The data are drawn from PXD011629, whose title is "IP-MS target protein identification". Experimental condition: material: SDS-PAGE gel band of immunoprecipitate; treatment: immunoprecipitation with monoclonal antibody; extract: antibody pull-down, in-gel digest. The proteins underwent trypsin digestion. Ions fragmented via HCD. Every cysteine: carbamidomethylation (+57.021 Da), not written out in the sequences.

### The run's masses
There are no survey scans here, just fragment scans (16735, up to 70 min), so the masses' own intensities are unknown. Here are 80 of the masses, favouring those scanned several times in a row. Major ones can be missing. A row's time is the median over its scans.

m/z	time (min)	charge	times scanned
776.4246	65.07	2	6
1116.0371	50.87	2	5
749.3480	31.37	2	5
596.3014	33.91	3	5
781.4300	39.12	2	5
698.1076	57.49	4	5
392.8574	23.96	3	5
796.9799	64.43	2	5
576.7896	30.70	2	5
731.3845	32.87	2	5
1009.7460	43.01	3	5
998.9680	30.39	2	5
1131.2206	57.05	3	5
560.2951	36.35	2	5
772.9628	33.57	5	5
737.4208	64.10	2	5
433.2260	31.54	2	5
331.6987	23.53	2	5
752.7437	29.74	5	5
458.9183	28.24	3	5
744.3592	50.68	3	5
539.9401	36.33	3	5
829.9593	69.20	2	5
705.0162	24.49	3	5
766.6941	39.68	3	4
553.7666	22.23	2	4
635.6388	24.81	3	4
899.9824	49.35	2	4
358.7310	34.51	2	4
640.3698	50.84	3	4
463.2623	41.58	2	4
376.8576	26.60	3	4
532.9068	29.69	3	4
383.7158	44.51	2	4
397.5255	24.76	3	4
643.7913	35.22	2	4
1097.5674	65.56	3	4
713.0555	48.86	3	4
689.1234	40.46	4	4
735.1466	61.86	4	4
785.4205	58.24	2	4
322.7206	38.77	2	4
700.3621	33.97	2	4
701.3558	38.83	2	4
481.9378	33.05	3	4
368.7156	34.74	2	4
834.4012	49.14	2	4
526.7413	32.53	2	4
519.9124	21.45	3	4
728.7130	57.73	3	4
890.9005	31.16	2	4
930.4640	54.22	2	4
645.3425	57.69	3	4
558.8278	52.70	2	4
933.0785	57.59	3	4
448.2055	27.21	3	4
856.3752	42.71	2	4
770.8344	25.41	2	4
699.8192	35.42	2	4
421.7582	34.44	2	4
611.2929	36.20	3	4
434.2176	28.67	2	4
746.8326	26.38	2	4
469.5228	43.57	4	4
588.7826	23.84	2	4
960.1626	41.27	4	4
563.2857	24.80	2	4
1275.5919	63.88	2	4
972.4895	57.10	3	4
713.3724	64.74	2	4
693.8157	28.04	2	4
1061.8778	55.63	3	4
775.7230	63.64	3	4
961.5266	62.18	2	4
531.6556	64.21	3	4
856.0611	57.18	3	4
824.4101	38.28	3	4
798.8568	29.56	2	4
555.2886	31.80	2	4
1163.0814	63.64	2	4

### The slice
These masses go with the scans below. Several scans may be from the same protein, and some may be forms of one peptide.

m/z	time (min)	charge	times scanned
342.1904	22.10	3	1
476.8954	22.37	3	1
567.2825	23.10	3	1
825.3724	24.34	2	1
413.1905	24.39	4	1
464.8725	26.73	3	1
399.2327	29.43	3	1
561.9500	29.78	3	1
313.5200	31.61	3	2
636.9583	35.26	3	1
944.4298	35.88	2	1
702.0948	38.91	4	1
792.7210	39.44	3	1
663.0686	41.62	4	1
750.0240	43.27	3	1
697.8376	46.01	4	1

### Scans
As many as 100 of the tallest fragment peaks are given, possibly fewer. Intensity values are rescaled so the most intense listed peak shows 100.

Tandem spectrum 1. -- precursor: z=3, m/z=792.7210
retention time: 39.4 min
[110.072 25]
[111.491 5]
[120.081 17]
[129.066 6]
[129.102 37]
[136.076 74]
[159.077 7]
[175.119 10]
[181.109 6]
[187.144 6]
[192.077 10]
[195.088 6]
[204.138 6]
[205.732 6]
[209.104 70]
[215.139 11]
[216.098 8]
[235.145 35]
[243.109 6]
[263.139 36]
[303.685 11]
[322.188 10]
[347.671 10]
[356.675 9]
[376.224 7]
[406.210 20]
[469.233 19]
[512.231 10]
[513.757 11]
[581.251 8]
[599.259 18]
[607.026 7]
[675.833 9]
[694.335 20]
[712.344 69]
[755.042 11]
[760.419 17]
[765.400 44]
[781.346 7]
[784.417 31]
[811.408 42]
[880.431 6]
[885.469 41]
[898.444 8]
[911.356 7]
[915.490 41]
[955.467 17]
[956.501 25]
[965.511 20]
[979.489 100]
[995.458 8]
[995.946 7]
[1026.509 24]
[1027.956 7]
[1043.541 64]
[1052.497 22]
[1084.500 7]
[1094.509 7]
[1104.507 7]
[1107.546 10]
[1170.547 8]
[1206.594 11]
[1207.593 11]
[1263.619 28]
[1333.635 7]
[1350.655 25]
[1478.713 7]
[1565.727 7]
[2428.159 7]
Peak assignments:
- 784.417: y(7)+
- 885.469: y(8)+
- 956.501: y(9)+
- 1043.541: y(10)+
- 1206.594: y(11)+
- 1263.619: y(12)+
- 1350.655: y(13)+
- 675.833: y(13)++
- 1478.713: y(15)+
- 1565.727: y(16)+
- 195.088: b(2)+
- 512.231: b(5)+
- 599.259: b(6)+
- 712.344: b(7)+
- 356.675: b(7)++
- 811.408: b(8)+
- 406.210: b(8)++
- 898.444: b(9)+
- 955.467: b(10)+
- 1026.509: b(11)+
- 513.757: b(11)++
- 1170.547: b(13)+
- 1333.635: b(14)+
- 129.102: y(1)-H2O+
- 581.251: b(6)-H2O+
- 694.335: b(7)-H2O+
- 347.671: b(7)-H2O++
- 880.431: b(9)-H2O+
- 469.233: b(10)-H2O++
- 129.066: int GA
- 159.077: int AS
- 216.098: int SGA
- 110.072: Imm-H
- 120.081: Imm-F
- 136.076: Imm-Y
- 1207.593: y(11)+ isotope
Suggested sequence: HGSMVSLVSGASGYSATSTSSFKK (prob. 99%)
Protein: Ceramide transfer protein (CERT1, Q9Y5P4, Homo sapiens)

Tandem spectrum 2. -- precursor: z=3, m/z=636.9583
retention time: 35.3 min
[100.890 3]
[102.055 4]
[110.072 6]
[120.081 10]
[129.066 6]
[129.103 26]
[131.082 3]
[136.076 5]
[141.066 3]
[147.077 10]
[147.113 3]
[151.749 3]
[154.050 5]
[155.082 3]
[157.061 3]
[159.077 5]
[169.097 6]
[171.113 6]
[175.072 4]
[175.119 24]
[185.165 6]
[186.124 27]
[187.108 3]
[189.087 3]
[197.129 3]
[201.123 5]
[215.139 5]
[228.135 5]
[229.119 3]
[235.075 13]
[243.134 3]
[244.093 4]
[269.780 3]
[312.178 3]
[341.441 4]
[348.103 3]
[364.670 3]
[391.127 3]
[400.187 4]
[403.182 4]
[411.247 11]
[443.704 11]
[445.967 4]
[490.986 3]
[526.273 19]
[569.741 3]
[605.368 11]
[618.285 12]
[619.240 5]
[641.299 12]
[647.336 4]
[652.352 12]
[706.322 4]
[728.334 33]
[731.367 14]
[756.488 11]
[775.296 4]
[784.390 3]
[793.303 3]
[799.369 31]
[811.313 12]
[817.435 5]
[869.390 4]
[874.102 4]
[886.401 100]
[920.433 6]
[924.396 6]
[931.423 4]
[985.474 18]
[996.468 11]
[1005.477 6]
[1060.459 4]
Peak assignments:
- 175.119: y(1)+
- 312.178: y(2)+
- 411.247: y(3)+
- 526.273: y(4)+
- 641.299: y(5)+
- 728.334: y(6)+
- 364.670: y(6)++
- 799.369: y(7)+
- 400.187: y(7)++
- 886.401: y(8)+
- 443.704: y(8)++
- 985.474: y(9)+
- 175.072: b(2)+
- 811.313: b(8)+
- 924.396: b(9)+
- 157.061: b(2)-H2O+
- 244.093: b(3)-H2O+
- 391.127: b(4)-H2O+
- 793.303: b(8)-H2O+
- 147.077: a(2)+
- 131.082: int SA-CO
- 141.066: int SA-H2O
- 159.077: int SA
- 169.097: int VS-H2O
- 187.108: int VS
- 201.123: int SI
- 229.119: int ID
- 235.075: int SM[+15.9949]
- 403.182: int SSID
- 110.072: Imm-H
Suggested sequence: SSSM[+15.9949]SSIDLVSASDDVHR (prob. 99%)
Protein: Ceramide transfer protein (CERT1, Q9Y5P4, Homo sapiens)

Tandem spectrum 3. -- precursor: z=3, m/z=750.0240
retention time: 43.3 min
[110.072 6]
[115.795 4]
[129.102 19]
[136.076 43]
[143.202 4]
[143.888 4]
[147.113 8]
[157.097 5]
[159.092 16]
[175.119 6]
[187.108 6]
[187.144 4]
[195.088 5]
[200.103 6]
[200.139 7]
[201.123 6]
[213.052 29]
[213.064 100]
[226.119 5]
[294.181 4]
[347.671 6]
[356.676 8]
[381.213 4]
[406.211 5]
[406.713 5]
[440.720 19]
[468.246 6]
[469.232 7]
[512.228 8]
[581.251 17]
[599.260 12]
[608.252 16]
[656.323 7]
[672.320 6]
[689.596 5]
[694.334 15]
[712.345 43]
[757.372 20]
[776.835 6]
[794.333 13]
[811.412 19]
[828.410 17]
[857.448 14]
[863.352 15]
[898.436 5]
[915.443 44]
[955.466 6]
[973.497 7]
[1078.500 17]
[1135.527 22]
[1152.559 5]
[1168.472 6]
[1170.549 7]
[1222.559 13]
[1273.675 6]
Compared with scan 1, this peptide measures about 128.09 Da lighter. Shared peaks include scan 1's b(5)+, b(6)+, b(7)+, b(7)++, b(8)+, b(8)++, b(10)+ and b(13)+. Shifted by that mass: that scan's y(7)+ to 656.323 (y(6)+ here), y(8)+ to 757.372 (y(7)+ here), y(9)+ to 828.410 (y(8)+ here), y(10)+ to 915.443 (y(9)+ here), y(11)+ to 1078.500 (y(10)+ here).
Peak assignments:
- 147.113: y(1)+
- 294.181: y(2)+
- 381.213: y(3)+
- 468.246: y(4)+
- 656.323: y(6)+
- 757.372: y(7)+
- 828.410: y(8)+
- 915.443: y(9)+
- 1078.500: y(10)+
- 1135.527: y(11)+
- 1222.559: y(12)+
- 195.088: b(2)+
- 512.228: b(5)+
- 599.260: b(6)+
- 712.345: b(7)+
- 356.676: b(7)++
- 811.412: b(8)+
- 406.211: b(8)++
- 955.466: b(10)+
- 1170.549: b(13)+
- 129.102: y(1)-H2O+
- 581.251: b(6)-H2O+
- 694.334: b(7)-H2O+
- 347.671: b(7)-H2O++
- 440.720: b(9)-H2O++
- 469.232: b(10)-H2O++
- 187.108: int VS
- 201.123: int SL
- 110.072: Imm-H
- 136.076: Imm-Y
Suggested sequence: HGSMVSLVSGASGYSATSTSSFK (prob. 99%)
Protein: Ceramide transfer protein (CERT1, Q9Y5P4, Homo sapiens)

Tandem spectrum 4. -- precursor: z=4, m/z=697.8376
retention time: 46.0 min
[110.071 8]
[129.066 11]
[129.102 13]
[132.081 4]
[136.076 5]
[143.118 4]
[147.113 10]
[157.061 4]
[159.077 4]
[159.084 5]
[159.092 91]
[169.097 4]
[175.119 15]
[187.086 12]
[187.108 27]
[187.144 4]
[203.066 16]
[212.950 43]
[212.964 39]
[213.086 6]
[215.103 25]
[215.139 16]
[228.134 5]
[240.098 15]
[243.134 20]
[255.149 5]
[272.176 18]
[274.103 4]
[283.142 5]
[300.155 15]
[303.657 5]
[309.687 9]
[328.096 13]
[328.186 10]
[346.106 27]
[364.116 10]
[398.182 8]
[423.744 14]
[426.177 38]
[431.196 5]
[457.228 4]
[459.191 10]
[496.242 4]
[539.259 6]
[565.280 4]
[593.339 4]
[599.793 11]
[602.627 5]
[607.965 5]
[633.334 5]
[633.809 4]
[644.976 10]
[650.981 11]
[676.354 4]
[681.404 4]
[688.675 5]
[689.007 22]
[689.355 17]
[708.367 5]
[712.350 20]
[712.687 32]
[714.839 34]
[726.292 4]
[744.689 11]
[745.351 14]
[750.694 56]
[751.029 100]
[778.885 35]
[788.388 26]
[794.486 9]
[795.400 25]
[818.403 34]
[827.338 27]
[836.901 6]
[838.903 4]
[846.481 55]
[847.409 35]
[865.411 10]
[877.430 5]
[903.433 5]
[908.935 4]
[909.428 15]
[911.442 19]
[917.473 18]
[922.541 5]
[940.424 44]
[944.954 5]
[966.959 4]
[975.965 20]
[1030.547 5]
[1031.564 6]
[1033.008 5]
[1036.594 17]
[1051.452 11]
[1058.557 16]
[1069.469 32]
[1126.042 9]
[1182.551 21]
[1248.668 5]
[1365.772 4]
Peak assignments:
- 175.119: y(1)+
- 309.687: y(5)++
- 599.793: y(11)++
- 714.839: y(13)++
- 778.885: y(14)++
- 847.409: y(15)++
- 565.280: y(15)+++
- 911.442: y(16)++
- 607.965: y(16)+++
- 975.965: y(17)++
- 650.981: y(17)+++
- 688.675: y(18)+++
- 712.350: y(19)+++
- 750.694: y(20)+++
- 788.388: y(21)+++
- 240.098: b(2)+
- 426.177: b(3)+
- 539.259: b(4)+
- 838.903: y(15)-NH3++
- 966.959: y(17)-H2O++
- 940.424: b(16)-H2O++
- 398.182: a(3)+
- 274.103: int ESG
- 300.155: int IDA
- 110.071: Imm-H
- 136.076: Imm-Y
- 159.092: Imm-W
- 712.687: y(19)+++ isotope
- 751.029: y(20)+++ isotope
Suggested sequence: [-17.0265]-QQWIDAIEQHKTESGYGSESSLRR (prob. 99%)
Protein: Ceramide transfer protein (CERT1, Q9Y5P4, Homo sapiens)

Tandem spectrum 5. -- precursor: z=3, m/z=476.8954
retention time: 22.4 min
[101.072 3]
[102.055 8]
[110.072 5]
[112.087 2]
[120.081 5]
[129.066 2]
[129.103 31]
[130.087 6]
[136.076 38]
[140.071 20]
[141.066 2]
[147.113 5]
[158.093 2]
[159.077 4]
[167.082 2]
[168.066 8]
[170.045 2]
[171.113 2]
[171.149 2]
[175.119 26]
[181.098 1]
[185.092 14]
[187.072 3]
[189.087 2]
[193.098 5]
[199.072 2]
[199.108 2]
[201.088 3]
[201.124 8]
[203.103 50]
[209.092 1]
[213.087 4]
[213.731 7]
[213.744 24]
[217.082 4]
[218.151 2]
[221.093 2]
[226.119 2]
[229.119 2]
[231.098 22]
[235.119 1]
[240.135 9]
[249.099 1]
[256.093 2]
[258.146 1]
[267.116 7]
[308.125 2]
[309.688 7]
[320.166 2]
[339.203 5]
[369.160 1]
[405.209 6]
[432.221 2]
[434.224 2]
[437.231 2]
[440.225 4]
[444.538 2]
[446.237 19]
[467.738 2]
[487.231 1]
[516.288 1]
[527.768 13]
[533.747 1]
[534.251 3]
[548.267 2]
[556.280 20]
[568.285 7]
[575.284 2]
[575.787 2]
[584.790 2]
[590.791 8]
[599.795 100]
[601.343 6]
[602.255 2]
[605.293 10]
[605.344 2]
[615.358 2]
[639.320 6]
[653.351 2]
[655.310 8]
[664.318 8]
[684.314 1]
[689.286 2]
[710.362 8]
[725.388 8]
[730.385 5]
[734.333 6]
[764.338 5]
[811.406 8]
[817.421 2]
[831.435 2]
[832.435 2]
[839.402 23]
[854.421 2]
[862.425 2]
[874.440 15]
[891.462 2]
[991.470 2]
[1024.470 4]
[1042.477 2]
Compared with scan 4, this peptide measures about 1359.66 Da lighter. The peaks in common include scan 4's y(1)+, y(5)++ and y(11)++.
Peak assignments:
- 175.119: y(1)+
- 309.688: y(5)++
- 891.462: y(8)+
- 446.237: y(8)++
- 527.768: y(9)++
- 556.280: y(10)++
- 599.795: y(11)++
- 664.318: y(12)++
- 231.098: b(2)+
- 158.093: y(1)-NH3+
- 601.343: y(5)-NH3+
- 730.385: y(6)-NH3+
- 817.421: y(7)-NH3+
- 874.440: y(8)-NH3+
- 437.231: y(8)-H2O++
- 590.791: y(11)-H2O++
- 655.310: y(12)-H2O++
- 213.087: b(2)-H2O+
- 203.103: a(2)+
- 193.098: int GY-CO
- 201.124: int SL
- 221.093: int GY
- 308.125: int SGY
- 102.055: Imm-E
- 112.087: Imm-R-NH3
- 136.076: Imm-Y
Suggested sequence: TESGYGSESSLRR (prob. 99%)
Protein: Ceramide transfer protein (CERT1, Q9Y5P4, Homo sapiens)
Probably co-isolated: TDRGGDSIGETPTPGASKR, 4+, precursor 476.24. Ions: b(2)+ 217.082, b(5)+ 487.231, b(6)+ 602.255, y(6)+ 615.358, b(7)+ 689.286

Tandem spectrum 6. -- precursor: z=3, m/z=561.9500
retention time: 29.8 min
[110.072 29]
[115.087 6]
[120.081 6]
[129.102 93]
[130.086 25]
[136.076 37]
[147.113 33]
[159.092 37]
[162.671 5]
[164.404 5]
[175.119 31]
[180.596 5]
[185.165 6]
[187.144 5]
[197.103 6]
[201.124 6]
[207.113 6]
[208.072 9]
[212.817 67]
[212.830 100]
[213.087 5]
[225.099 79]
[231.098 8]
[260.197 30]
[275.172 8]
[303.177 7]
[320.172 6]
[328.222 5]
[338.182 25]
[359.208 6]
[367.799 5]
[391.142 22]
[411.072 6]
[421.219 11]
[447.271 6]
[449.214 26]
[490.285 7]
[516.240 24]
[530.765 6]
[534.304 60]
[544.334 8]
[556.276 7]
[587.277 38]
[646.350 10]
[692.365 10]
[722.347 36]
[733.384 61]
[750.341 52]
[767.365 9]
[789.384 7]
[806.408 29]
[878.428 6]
Peak assignments:
- 147.113: y(1)+
- 260.197: y(2)+
- 490.285: y(4)+
- 692.365: y(6)+
- 806.408: y(7)+
- 516.240: b(4)+
- 587.277: b(5)+
- 750.341: b(6)+
- 878.428: b(7)+
- 129.102: y(1)-H2O+
- 130.086: y(1)-NH3+
- 789.384: y(7)-NH3+
- 722.347: a(6)+
- 556.276: p-NH3+++
- 136.076: Imm-Y
Suggested sequence: RTEEAYKNAMTELK (prob. 99%)
Protein: Ceramide transfer protein (CERT1, Q9Y5P4, Homo sapiens)

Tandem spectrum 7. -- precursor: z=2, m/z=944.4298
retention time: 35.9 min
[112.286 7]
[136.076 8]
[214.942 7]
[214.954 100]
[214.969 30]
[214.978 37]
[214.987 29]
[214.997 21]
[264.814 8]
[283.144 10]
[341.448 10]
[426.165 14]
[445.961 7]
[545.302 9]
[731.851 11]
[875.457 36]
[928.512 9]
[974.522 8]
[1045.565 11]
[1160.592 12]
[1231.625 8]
Peak assignments:
- 545.302: y(4)+
- 875.457: y(7)+
- 974.522: y(8)+
- 1045.565: y(9)+
- 1160.592: y(10)+
- 1231.625: y(11)+
- 731.851: y(13)++
- 426.165: b(3)+
- 283.144: a(2)+
- 136.076: Imm-Y
Suggested sequence: YFDACADAVSKDELQR (prob. 90%)
Protein: Ceramide transfer protein (CERT1, Q9Y5P4, Homo sapiens)

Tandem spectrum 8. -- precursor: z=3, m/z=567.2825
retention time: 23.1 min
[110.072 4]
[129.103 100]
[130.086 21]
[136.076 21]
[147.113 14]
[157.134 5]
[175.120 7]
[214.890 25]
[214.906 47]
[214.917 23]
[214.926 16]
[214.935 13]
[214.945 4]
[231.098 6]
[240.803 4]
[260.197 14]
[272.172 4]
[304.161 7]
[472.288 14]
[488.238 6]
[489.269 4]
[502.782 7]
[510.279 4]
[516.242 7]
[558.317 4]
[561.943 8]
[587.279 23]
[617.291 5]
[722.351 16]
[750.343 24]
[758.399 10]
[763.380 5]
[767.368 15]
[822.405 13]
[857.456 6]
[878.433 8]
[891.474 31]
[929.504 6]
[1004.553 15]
Relative to scan 6, this peptide measures about 16.00 Da heavier. The peaks in common include that scan's b(4)+, b(5)+, b(6)+, b(7)+, y(1)+ and y(2)+. Shifted by that mass: scan 6's y(7)+ to 822.405.
Peak assignments:
- 147.113: y(1)+
- 260.197: y(2)+
- 822.405: y(7)+
- 516.242: b(4)+
- 587.279: b(5)+
- 750.343: b(6)+
- 878.433: b(7)+
- 129.103: y(1)-H2O+
- 130.086: y(1)-NH3+
- 722.351: a(6)+
- 136.076: Imm-Y
Suggested sequence: RTEEAYKNAM[+15.9949]TELK (prob. 90%)
Protein: Ceramide transfer protein (CERT1, Q9Y5P4, Homo sapiens)

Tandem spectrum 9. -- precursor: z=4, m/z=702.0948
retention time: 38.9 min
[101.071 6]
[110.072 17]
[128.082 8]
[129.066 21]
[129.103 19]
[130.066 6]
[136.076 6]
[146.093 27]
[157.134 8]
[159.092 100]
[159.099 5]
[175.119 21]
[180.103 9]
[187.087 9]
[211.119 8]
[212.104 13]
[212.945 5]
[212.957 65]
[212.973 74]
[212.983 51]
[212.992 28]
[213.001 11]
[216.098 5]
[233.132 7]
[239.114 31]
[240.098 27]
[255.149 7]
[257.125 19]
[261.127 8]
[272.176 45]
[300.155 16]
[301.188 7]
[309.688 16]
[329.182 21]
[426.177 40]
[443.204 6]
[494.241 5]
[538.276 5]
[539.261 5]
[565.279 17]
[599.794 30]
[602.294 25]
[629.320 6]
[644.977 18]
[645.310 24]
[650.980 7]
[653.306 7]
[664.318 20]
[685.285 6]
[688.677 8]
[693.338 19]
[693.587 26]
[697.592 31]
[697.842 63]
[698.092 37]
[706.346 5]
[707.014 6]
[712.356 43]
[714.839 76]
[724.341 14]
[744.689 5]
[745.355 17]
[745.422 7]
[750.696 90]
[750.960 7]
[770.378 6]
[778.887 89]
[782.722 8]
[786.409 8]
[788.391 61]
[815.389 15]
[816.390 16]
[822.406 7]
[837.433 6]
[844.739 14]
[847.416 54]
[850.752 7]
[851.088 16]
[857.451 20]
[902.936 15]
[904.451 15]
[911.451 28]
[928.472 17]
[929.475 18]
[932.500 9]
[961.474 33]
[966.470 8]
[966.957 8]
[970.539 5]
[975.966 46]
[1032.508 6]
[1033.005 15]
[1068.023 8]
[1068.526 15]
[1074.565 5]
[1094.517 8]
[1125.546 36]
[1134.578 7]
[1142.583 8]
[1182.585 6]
Against scan 4, this peptide measures about 17.03 Da heavier. The peaks in common include that scan's y(15)+++, y(16)++, y(17)++, y(17)+++, y(18)+++, y(19)+++, y(20)+++ and y(21)+++. Shifted by that mass: scan 4's b(2)+ to 257.125, b(3)+ to 443.204.
Peak assignments:
- 175.119: y(1)+
- 309.688: y(5)++
- 599.794: y(11)++
- 664.318: y(12)++
- 714.839: y(13)++
- 778.887: y(14)++
- 847.416: y(15)++
- 565.279: y(15)+++
- 911.451: y(16)++
- 975.966: y(17)++
- 650.980: y(17)+++
- 1032.508: y(18)++
- 688.677: y(18)+++
- 1068.023: y(19)++
- 712.356: y(19)+++
- 1125.546: y(20)++
- 750.696: y(20)+++
- 788.391: y(21)+++
- 257.125: b(2)+
- 443.204: b(3)+
- 770.378: y(14)-NH3++
- 902.936: y(16)-NH3++
- 966.957: y(17)-H2O++
- 239.114: b(2)-H2O+
- 240.098: b(2)-NH3+
- 426.177: b(3)-NH3+
- 538.276: b(4)-H2O+
- 539.261: b(4)-NH3+
- 653.306: b(5)-H2O+
- 724.341: b(6)-H2O+
- 837.433: b(7)-H2O+
- 966.470: b(8)-H2O+
- 101.071: a(1)+
- 697.592: p-H2O++++
- 697.842: p-NH3++++
- 300.155: int IDA
- 110.072: Imm-H
- 136.076: Imm-Y
- 159.092: Imm-W
- 698.092: p-NH3++++ isotope
- 1068.526: y(19)++ isotope
Suggested sequence: QQWIDAIEQHKTESGYGSESSLRR (prob. 99%)
Protein: Ceramide transfer protein (CERT1, Q9Y5P4, Homo sapiens)

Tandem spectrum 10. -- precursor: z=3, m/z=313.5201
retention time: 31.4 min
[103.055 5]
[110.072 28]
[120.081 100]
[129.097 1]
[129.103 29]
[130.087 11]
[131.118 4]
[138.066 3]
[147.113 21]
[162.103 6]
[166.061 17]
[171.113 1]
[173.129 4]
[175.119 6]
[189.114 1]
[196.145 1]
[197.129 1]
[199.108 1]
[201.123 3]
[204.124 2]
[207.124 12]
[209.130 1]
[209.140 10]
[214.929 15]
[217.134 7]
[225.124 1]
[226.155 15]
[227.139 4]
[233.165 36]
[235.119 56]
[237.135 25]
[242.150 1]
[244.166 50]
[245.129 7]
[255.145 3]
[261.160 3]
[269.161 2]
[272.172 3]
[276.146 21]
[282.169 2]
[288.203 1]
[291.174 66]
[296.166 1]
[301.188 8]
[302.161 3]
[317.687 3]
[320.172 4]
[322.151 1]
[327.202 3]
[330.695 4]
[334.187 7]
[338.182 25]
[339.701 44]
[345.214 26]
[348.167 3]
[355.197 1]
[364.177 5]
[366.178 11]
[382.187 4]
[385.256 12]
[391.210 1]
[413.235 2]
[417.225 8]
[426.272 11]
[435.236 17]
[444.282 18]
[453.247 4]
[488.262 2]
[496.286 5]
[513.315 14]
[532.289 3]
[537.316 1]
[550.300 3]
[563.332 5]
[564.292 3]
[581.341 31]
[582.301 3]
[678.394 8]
Peak assignments:
- 147.113: y(1)+
- 244.166: y(2)+
- 345.214: y(3)+
- 444.282: y(4)+
- 581.341: y(5)+
- 291.174: y(5)++
- 678.394: y(6)+
- 339.701: y(6)++
- 413.235: y(7)++
- 261.160: b(2)+
- 129.103: y(1)-H2O+
- 130.087: y(1)-NH3+
- 226.155: y(2)-H2O+
- 227.139: y(2)-NH3+
- 327.202: y(3)-H2O+
- 426.272: y(4)-H2O+
- 563.332: y(5)-H2O+
- 282.169: y(5)-H2O++
- 330.695: y(6)-H2O++
- 233.165: a(2)+
- 171.113: int TP-CO
- 173.129: int VT-CO
- 199.108: int TP
- 201.123: int VT
- 207.124: int PH-CO
- 209.140: int HV-CO
- 217.134: int FP-CO
- 235.119: int PH
- 237.135: int HV
- 245.129: int FP
- 320.172: int HVT-H2O
- 334.187: int PHV
- 338.182: int HVT
- 382.187: int FPH
- 435.236: int PHVT
- 532.289: int PHVTP
- 110.072: Imm-H
- 120.081: Imm-F
Suggested sequence: LFPHVTPK (prob. 99%)
Protein: Ceramide transfer protein (CERT1, Q9Y5P4, Homo sapiens)

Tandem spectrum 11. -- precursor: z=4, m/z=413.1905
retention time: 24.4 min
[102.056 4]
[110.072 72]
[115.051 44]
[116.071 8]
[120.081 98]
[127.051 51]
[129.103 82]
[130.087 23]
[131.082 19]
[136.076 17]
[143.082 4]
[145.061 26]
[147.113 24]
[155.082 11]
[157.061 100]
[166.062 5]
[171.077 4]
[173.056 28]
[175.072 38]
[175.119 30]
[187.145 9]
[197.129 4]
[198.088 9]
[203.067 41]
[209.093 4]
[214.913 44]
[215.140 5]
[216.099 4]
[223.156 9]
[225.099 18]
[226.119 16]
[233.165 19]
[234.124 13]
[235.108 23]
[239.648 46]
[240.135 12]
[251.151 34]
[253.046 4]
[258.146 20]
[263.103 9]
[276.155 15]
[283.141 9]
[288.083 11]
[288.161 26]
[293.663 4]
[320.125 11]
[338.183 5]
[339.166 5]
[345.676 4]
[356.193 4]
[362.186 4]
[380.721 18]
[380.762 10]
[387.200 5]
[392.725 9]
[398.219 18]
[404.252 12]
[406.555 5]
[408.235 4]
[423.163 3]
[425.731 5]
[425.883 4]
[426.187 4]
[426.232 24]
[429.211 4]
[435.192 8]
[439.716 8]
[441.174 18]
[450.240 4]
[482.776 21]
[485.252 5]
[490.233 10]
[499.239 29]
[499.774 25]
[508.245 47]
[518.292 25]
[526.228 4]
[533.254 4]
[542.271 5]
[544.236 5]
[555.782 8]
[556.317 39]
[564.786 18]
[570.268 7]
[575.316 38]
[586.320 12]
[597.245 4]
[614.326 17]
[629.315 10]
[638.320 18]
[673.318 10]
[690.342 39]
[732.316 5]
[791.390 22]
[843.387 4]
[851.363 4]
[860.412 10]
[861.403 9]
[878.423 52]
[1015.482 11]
Peak assignments:
- 147.113: y(1)+
- 276.155: y(2)+
- 404.252: y(3)+
- 518.292: y(4)+
- 575.316: y(5)+
- 288.161: y(5)++
- 690.342: y(6)+
- 345.676: y(6)++
- 791.390: y(7)+
- 878.423: y(8)+
- 439.716: y(8)++
- 1015.482: y(9)+
- 508.245: y(9)++
- 339.166: y(9)+++
- 564.786: y(10)++
- 638.320: y(11)++
- 425.883: y(11)+++
- 203.067: b(2)+
- 129.103: y(1)-H2O+
- 130.087: y(1)-NH3+
- 258.146: y(2)-H2O+
- 673.318: y(6)-NH3+
- 860.412: y(8)-H2O+
- 861.403: y(8)-NH3+
- 499.239: y(9)-H2O++
- 555.782: y(10)-H2O++
- 629.315: y(11)-H2O++
- 175.072: a(2)+
- 145.061: int DG-CO
- 173.056: int DG
- 223.156: int LH-CO
- 225.099: int HS
- 235.108: int DF-CO
- 251.151: int LH
- 263.103: int DF
- 288.083: int DGD
- 320.125: int GDF
- 338.183: int LHS
- 398.219: int FLH
- 429.211: int GNKE
- 441.174: int HSTN[+0.9840]
- 485.252: int FLHS
- 102.056: Imm-E
- 110.072: Imm-H
- 120.081: Imm-F
Suggested sequence: SDGDFLHSTN[+0.9840]GNKEK (prob. 99%)
Protein: Ceramide transfer protein (CERT1, Q9Y5P4, Homo sapiens)

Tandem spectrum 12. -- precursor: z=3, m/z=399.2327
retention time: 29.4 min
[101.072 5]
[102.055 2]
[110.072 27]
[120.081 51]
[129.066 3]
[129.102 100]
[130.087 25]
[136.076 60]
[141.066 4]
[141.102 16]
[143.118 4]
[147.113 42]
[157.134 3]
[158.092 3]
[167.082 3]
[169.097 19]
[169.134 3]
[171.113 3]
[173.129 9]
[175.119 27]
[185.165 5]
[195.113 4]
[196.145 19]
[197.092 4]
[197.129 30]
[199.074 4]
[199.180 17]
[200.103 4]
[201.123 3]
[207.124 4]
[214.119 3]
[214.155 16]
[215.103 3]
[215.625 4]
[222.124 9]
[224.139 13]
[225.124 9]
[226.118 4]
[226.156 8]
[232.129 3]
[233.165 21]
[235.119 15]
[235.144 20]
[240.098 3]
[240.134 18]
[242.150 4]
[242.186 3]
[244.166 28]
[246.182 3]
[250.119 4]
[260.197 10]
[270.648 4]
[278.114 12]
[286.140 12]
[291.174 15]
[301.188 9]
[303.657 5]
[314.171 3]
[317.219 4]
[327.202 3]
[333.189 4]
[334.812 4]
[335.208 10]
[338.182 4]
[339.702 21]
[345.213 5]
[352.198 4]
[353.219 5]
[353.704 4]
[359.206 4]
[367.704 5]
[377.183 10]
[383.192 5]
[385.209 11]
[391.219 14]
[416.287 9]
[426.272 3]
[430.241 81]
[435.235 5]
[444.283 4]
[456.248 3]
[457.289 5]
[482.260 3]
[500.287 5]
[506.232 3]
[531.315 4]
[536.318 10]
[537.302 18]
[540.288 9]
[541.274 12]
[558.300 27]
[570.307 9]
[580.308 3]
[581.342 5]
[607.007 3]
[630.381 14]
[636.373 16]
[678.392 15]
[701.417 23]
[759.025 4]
Against scan 10, the neutral mass is about 257.14 Da heavier. The peaks in common include scan 10's y(1)+, y(2)+, y(3)+, y(4)+, y(5)+, y(5)++, y(6)+ and y(6)++.
Peak assignments:
- 147.113: y(1)+
- 244.166: y(2)+
- 345.213: y(3)+
- 444.283: y(4)+
- 581.342: y(5)+
- 291.174: y(5)++
- 678.392: y(6)+
- 339.702: y(6)++
- 129.102: y(1)-H2O+
- 130.087: y(1)-NH3+
- 226.156: y(2)-H2O+
- 327.202: y(3)-H2O+
- 426.272: y(4)-H2O+
- 240.134: b(2)-H2O+
- 353.219: b(3)-H2O+
- 500.287: b(4)-H2O+
- 367.704: b(6)-H2O++
- 102.055: a(1)+
- 338.182: int HVT
- 435.235: int PHVT
- 110.072: Imm-H
- 120.081: Imm-F
Suggested sequence: EKLFPHVTPK (prob. 99%)
Protein: Ceramide transfer protein (CERT1, Q9Y5P4, Homo sapiens)

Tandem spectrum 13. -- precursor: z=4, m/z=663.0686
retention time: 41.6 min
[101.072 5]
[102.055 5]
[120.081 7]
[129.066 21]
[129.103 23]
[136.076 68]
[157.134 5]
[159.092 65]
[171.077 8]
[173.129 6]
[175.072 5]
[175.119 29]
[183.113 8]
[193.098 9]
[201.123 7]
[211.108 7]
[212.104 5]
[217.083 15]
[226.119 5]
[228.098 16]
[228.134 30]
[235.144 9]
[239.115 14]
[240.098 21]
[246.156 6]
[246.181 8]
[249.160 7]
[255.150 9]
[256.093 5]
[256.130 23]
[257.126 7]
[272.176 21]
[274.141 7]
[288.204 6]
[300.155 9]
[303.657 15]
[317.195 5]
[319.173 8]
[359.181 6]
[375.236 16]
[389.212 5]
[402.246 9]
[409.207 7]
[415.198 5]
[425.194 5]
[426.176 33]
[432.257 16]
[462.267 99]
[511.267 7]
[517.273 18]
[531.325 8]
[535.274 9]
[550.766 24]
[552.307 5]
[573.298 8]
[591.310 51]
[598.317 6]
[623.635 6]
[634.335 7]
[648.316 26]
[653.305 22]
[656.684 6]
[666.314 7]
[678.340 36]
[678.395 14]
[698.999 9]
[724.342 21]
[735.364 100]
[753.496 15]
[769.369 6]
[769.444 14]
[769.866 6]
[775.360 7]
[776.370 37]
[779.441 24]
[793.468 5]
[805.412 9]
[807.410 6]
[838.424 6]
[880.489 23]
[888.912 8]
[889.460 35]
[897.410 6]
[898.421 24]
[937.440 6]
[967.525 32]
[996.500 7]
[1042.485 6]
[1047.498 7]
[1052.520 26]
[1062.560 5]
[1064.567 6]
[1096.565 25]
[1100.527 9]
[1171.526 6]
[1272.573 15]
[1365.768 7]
Compared with scan 9, this peptide measures about 156.10 Da lighter. Recurring here: that scan's b(2)+ and y(1)+. Moved by the same mass, divided by the ion's charge: scan 9's y(15)++ to 769.369 (y(14)++ here), y(20)++ to 1047.498 (y(19)++ here).
Peak assignments:
- 175.119: y(1)+
- 288.204: y(2)+
- 375.236: y(3)+
- 462.267: y(4)+
- 591.310: y(5)+
- 678.340: y(6)+
- 735.364: y(7)+
- 898.421: y(8)+
- 1042.485: y(10)+
- 1171.526: y(11)+
- 1272.573: y(12)+
- 769.369: y(14)++
- 1047.498: y(19)++
- 257.126: b(2)+
- 573.298: y(5)-H2O+
- 359.181: y(7)-H2O++
- 937.440: y(9)-H2O+
- 888.912: y(16)-H2O++
- 239.115: b(2)-H2O+
- 240.098: b(2)-NH3+
- 425.194: b(3)-H2O+
- 426.176: b(3)-NH3+
- 653.305: b(5)-H2O+
- 724.342: b(6)-H2O+
- 101.072: a(1)+
- 173.129: int SL-CO
- 175.072: int SS
- 183.113: int SL-H2O
- 201.123: int SL
- 217.083: int ES
- 300.155: int IDA
- 415.198: int WID
- 102.055: Imm-E
- 136.076: Imm-Y
- 159.092: Imm-W
- 769.866: y(14)++ isotope
Suggested sequence: QQWIDAIEQHKTESGYGSESSLR (prob. 99%)
Protein: Ceramide transfer protein (CERT1, Q9Y5P4, Homo sapiens)

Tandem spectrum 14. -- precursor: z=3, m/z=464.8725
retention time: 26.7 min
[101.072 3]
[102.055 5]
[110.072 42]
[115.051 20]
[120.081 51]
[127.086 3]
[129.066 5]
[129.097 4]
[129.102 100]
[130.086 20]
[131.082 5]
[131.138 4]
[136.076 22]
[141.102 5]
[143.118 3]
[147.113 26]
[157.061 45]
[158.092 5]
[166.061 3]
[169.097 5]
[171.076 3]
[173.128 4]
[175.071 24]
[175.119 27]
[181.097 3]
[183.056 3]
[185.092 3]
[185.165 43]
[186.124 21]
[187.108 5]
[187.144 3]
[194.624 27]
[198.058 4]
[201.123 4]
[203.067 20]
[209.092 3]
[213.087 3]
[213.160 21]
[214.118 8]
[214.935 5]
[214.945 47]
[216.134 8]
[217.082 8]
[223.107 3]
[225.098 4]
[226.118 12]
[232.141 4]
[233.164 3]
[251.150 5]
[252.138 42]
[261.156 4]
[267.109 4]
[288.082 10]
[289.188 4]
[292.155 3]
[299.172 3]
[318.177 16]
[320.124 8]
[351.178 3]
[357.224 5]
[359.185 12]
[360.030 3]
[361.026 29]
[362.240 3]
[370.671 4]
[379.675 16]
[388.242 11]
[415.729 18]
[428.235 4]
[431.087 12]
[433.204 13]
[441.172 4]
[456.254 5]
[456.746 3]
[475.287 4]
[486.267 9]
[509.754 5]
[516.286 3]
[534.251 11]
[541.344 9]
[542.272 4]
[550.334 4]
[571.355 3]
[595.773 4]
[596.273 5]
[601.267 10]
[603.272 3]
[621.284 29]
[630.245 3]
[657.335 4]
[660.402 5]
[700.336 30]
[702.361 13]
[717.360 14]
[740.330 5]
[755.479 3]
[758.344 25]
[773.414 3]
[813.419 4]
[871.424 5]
Compared with scan 11, the neutral mass is about 257.14 Da lighter. The peaks in common include that scan's b(2)+ and y(1)+. Moved by the same mass: scan 11's y(4)+ to 261.156 (y(2)+ here), y(5)+ to 318.177 (y(3)+ here), y(6)+ to 433.204 (y(4)+ here), y(7)+ to 534.251 (y(5)+ here), y(8)+ to 621.284 (y(6)+ here).
Peak assignments:
- 147.113: y(1)+
- 261.156: y(2)+
- 131.082: y(2)++
- 318.177: y(3)+
- 433.204: y(4)+
- 534.251: y(5)+
- 621.284: y(6)+
- 758.344: y(7)+
- 379.675: y(7)++
- 871.424: y(8)+
- 509.754: y(9)++
- 595.773: y(11)++
- 203.067: b(2)+
- 129.102: y(1)-H2O+
- 130.086: y(1)-NH3+
- 603.272: y(6)-H2O+
- 740.330: y(7)-H2O+
- 370.671: y(7)-H2O++
- 175.071: a(2)+
- 288.082: int DGD
- 320.124: int GDF
- 441.172: int HSTN[+0.9840]
- 110.072: Imm-H
- 120.081: Imm-F
- 596.273: y(11)++ isotope
Suggested sequence: SDGDFLHSTN[+0.9840]GNK (prob. 99%)
Protein: Ceramide transfer protein (CERT1, Q9Y5P4, Homo sapiens)

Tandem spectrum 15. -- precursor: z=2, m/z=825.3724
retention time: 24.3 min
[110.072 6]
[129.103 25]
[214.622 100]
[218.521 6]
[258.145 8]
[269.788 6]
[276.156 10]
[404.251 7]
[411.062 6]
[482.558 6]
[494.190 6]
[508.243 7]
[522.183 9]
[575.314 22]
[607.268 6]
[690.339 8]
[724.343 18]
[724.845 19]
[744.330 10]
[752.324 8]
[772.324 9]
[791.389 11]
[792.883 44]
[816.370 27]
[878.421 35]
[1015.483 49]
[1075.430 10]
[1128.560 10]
Same neutral mass as scan 11, at another charge and at about the same time. Recurring here: scan 11's y(2)+, y(3)+, y(5)+, y(6)+, y(7)+, y(8)+, y(9)+ and y(9)++.
Peak assignments:
- 276.156: y(2)+
- 404.251: y(3)+
- 575.314: y(5)+
- 690.339: y(6)+
- 791.389: y(7)+
- 878.421: y(8)+
- 1015.483: y(9)+
- 508.243: y(9)++
- 1128.560: y(10)+
- 724.343: y(13)++
- 522.183: b(5)+
- 772.324: b(7)+
- 1075.430: b(10)+
- 752.324: b(14)++
- 129.103: y(1)-H2O+
- 258.145: y(2)-H2O+
- 494.190: a(5)+
- 744.330: a(7)+
- 816.370: p-H2O++
- 110.072: Imm-H
- 724.845: y(13)++ isotope
Suggested sequence: SDGDFLHSTN[+0.9840]GNKEK (prob. 99%)
Protein: Ceramide transfer protein (CERT1, Q9Y5P4, Homo sapiens)

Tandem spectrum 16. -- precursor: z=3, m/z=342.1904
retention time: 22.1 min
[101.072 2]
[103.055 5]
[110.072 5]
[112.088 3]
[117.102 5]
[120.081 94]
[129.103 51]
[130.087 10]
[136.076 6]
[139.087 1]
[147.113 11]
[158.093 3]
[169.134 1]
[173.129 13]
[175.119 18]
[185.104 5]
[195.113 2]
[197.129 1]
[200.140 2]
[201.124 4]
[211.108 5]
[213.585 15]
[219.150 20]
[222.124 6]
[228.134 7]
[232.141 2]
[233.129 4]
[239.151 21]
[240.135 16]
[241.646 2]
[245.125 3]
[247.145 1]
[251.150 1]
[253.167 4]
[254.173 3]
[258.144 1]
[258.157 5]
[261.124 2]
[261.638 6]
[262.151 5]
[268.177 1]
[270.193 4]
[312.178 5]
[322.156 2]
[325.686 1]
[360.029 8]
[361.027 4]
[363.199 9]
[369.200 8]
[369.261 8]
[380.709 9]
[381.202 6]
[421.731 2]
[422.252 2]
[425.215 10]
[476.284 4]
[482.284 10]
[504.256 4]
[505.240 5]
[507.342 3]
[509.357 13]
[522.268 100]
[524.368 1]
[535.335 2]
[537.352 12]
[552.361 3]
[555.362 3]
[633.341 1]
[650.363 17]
Peak assignments:
- 175.119: y(1)+
- 262.151: y(2)+
- 425.215: y(3)+
- 522.268: y(4)+
- 261.638: y(4)++
- 650.363: y(5)+
- 325.686: y(5)++
- 247.145: b(2)+
- 158.093: y(1)-NH3+
- 245.125: y(2)-NH3+
- 504.256: y(4)-H2O+
- 505.240: y(4)-NH3+
- 633.341: y(5)-NH3+
- 380.709: y(6)-H2O++
- 381.202: y(6)-NH3++
- 219.150: a(2)+
- 200.140: int VQ-CO
- 228.134: int VQ
- 233.129: int PY-CO
- 261.124: int PY
- 101.072: Imm-Q
- 112.088: Imm-R-NH3
- 120.081: Imm-F
- 136.076: Imm-Y
Suggested sequence: FVQKPYSR (prob. 99%)
Protein: Ceramide transfer protein (CERT1, Q9Y5P4, Homo sapiens)

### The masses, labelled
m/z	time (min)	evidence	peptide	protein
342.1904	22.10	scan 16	FVQKPYSR	CERT1
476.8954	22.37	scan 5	TESGYGSESSLRR	CERT1
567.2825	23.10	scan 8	RTEEAYKNAM[+15.9949]TELK	CERT1
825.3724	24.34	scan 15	SDGDFLHSTN[+0.9840]GNKEK	CERT1
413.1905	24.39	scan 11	SDGDFLHSTN[+0.9840]GNKEK	CERT1
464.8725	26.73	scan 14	SDGDFLHSTN[+0.9840]GNK	CERT1
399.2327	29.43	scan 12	EKLFPHVTPK	CERT1
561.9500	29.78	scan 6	RTEEAYKNAMTELK	CERT1
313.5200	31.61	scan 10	LFPHVTPK	CERT1
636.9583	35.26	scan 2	SSSM[+15.9949]SSIDLVSASDDVHR	CERT1
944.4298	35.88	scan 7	YFDACADAVSKDELQR	CERT1
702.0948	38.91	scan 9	QQWIDAIEQHKTESGYGSESSLRR	CERT1
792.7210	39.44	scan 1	HGSMVSLVSGASGYSATSTSSFKK	CERT1
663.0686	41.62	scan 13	QQWIDAIEQHKTESGYGSESSLR	CERT1
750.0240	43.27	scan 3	HGSMVSLVSGASGYSATSTSSFK	CERT1
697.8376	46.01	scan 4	[-17.0265]-QQWIDAIEQHKTESGYGSESSLRR	CERT1

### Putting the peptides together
- Scans 1, 2, 3, 4, 5, 6, 7, 8, 9, 10, 11, 12, 13, 14, 15 and 16: 13 peptides of Ceramide transfer protein (CERT1, Q9Y5P4, Homo sapiens). These scans cover residues 106-153, 181-196, 212-234, 286-299 and 367-392 of its 624 residues.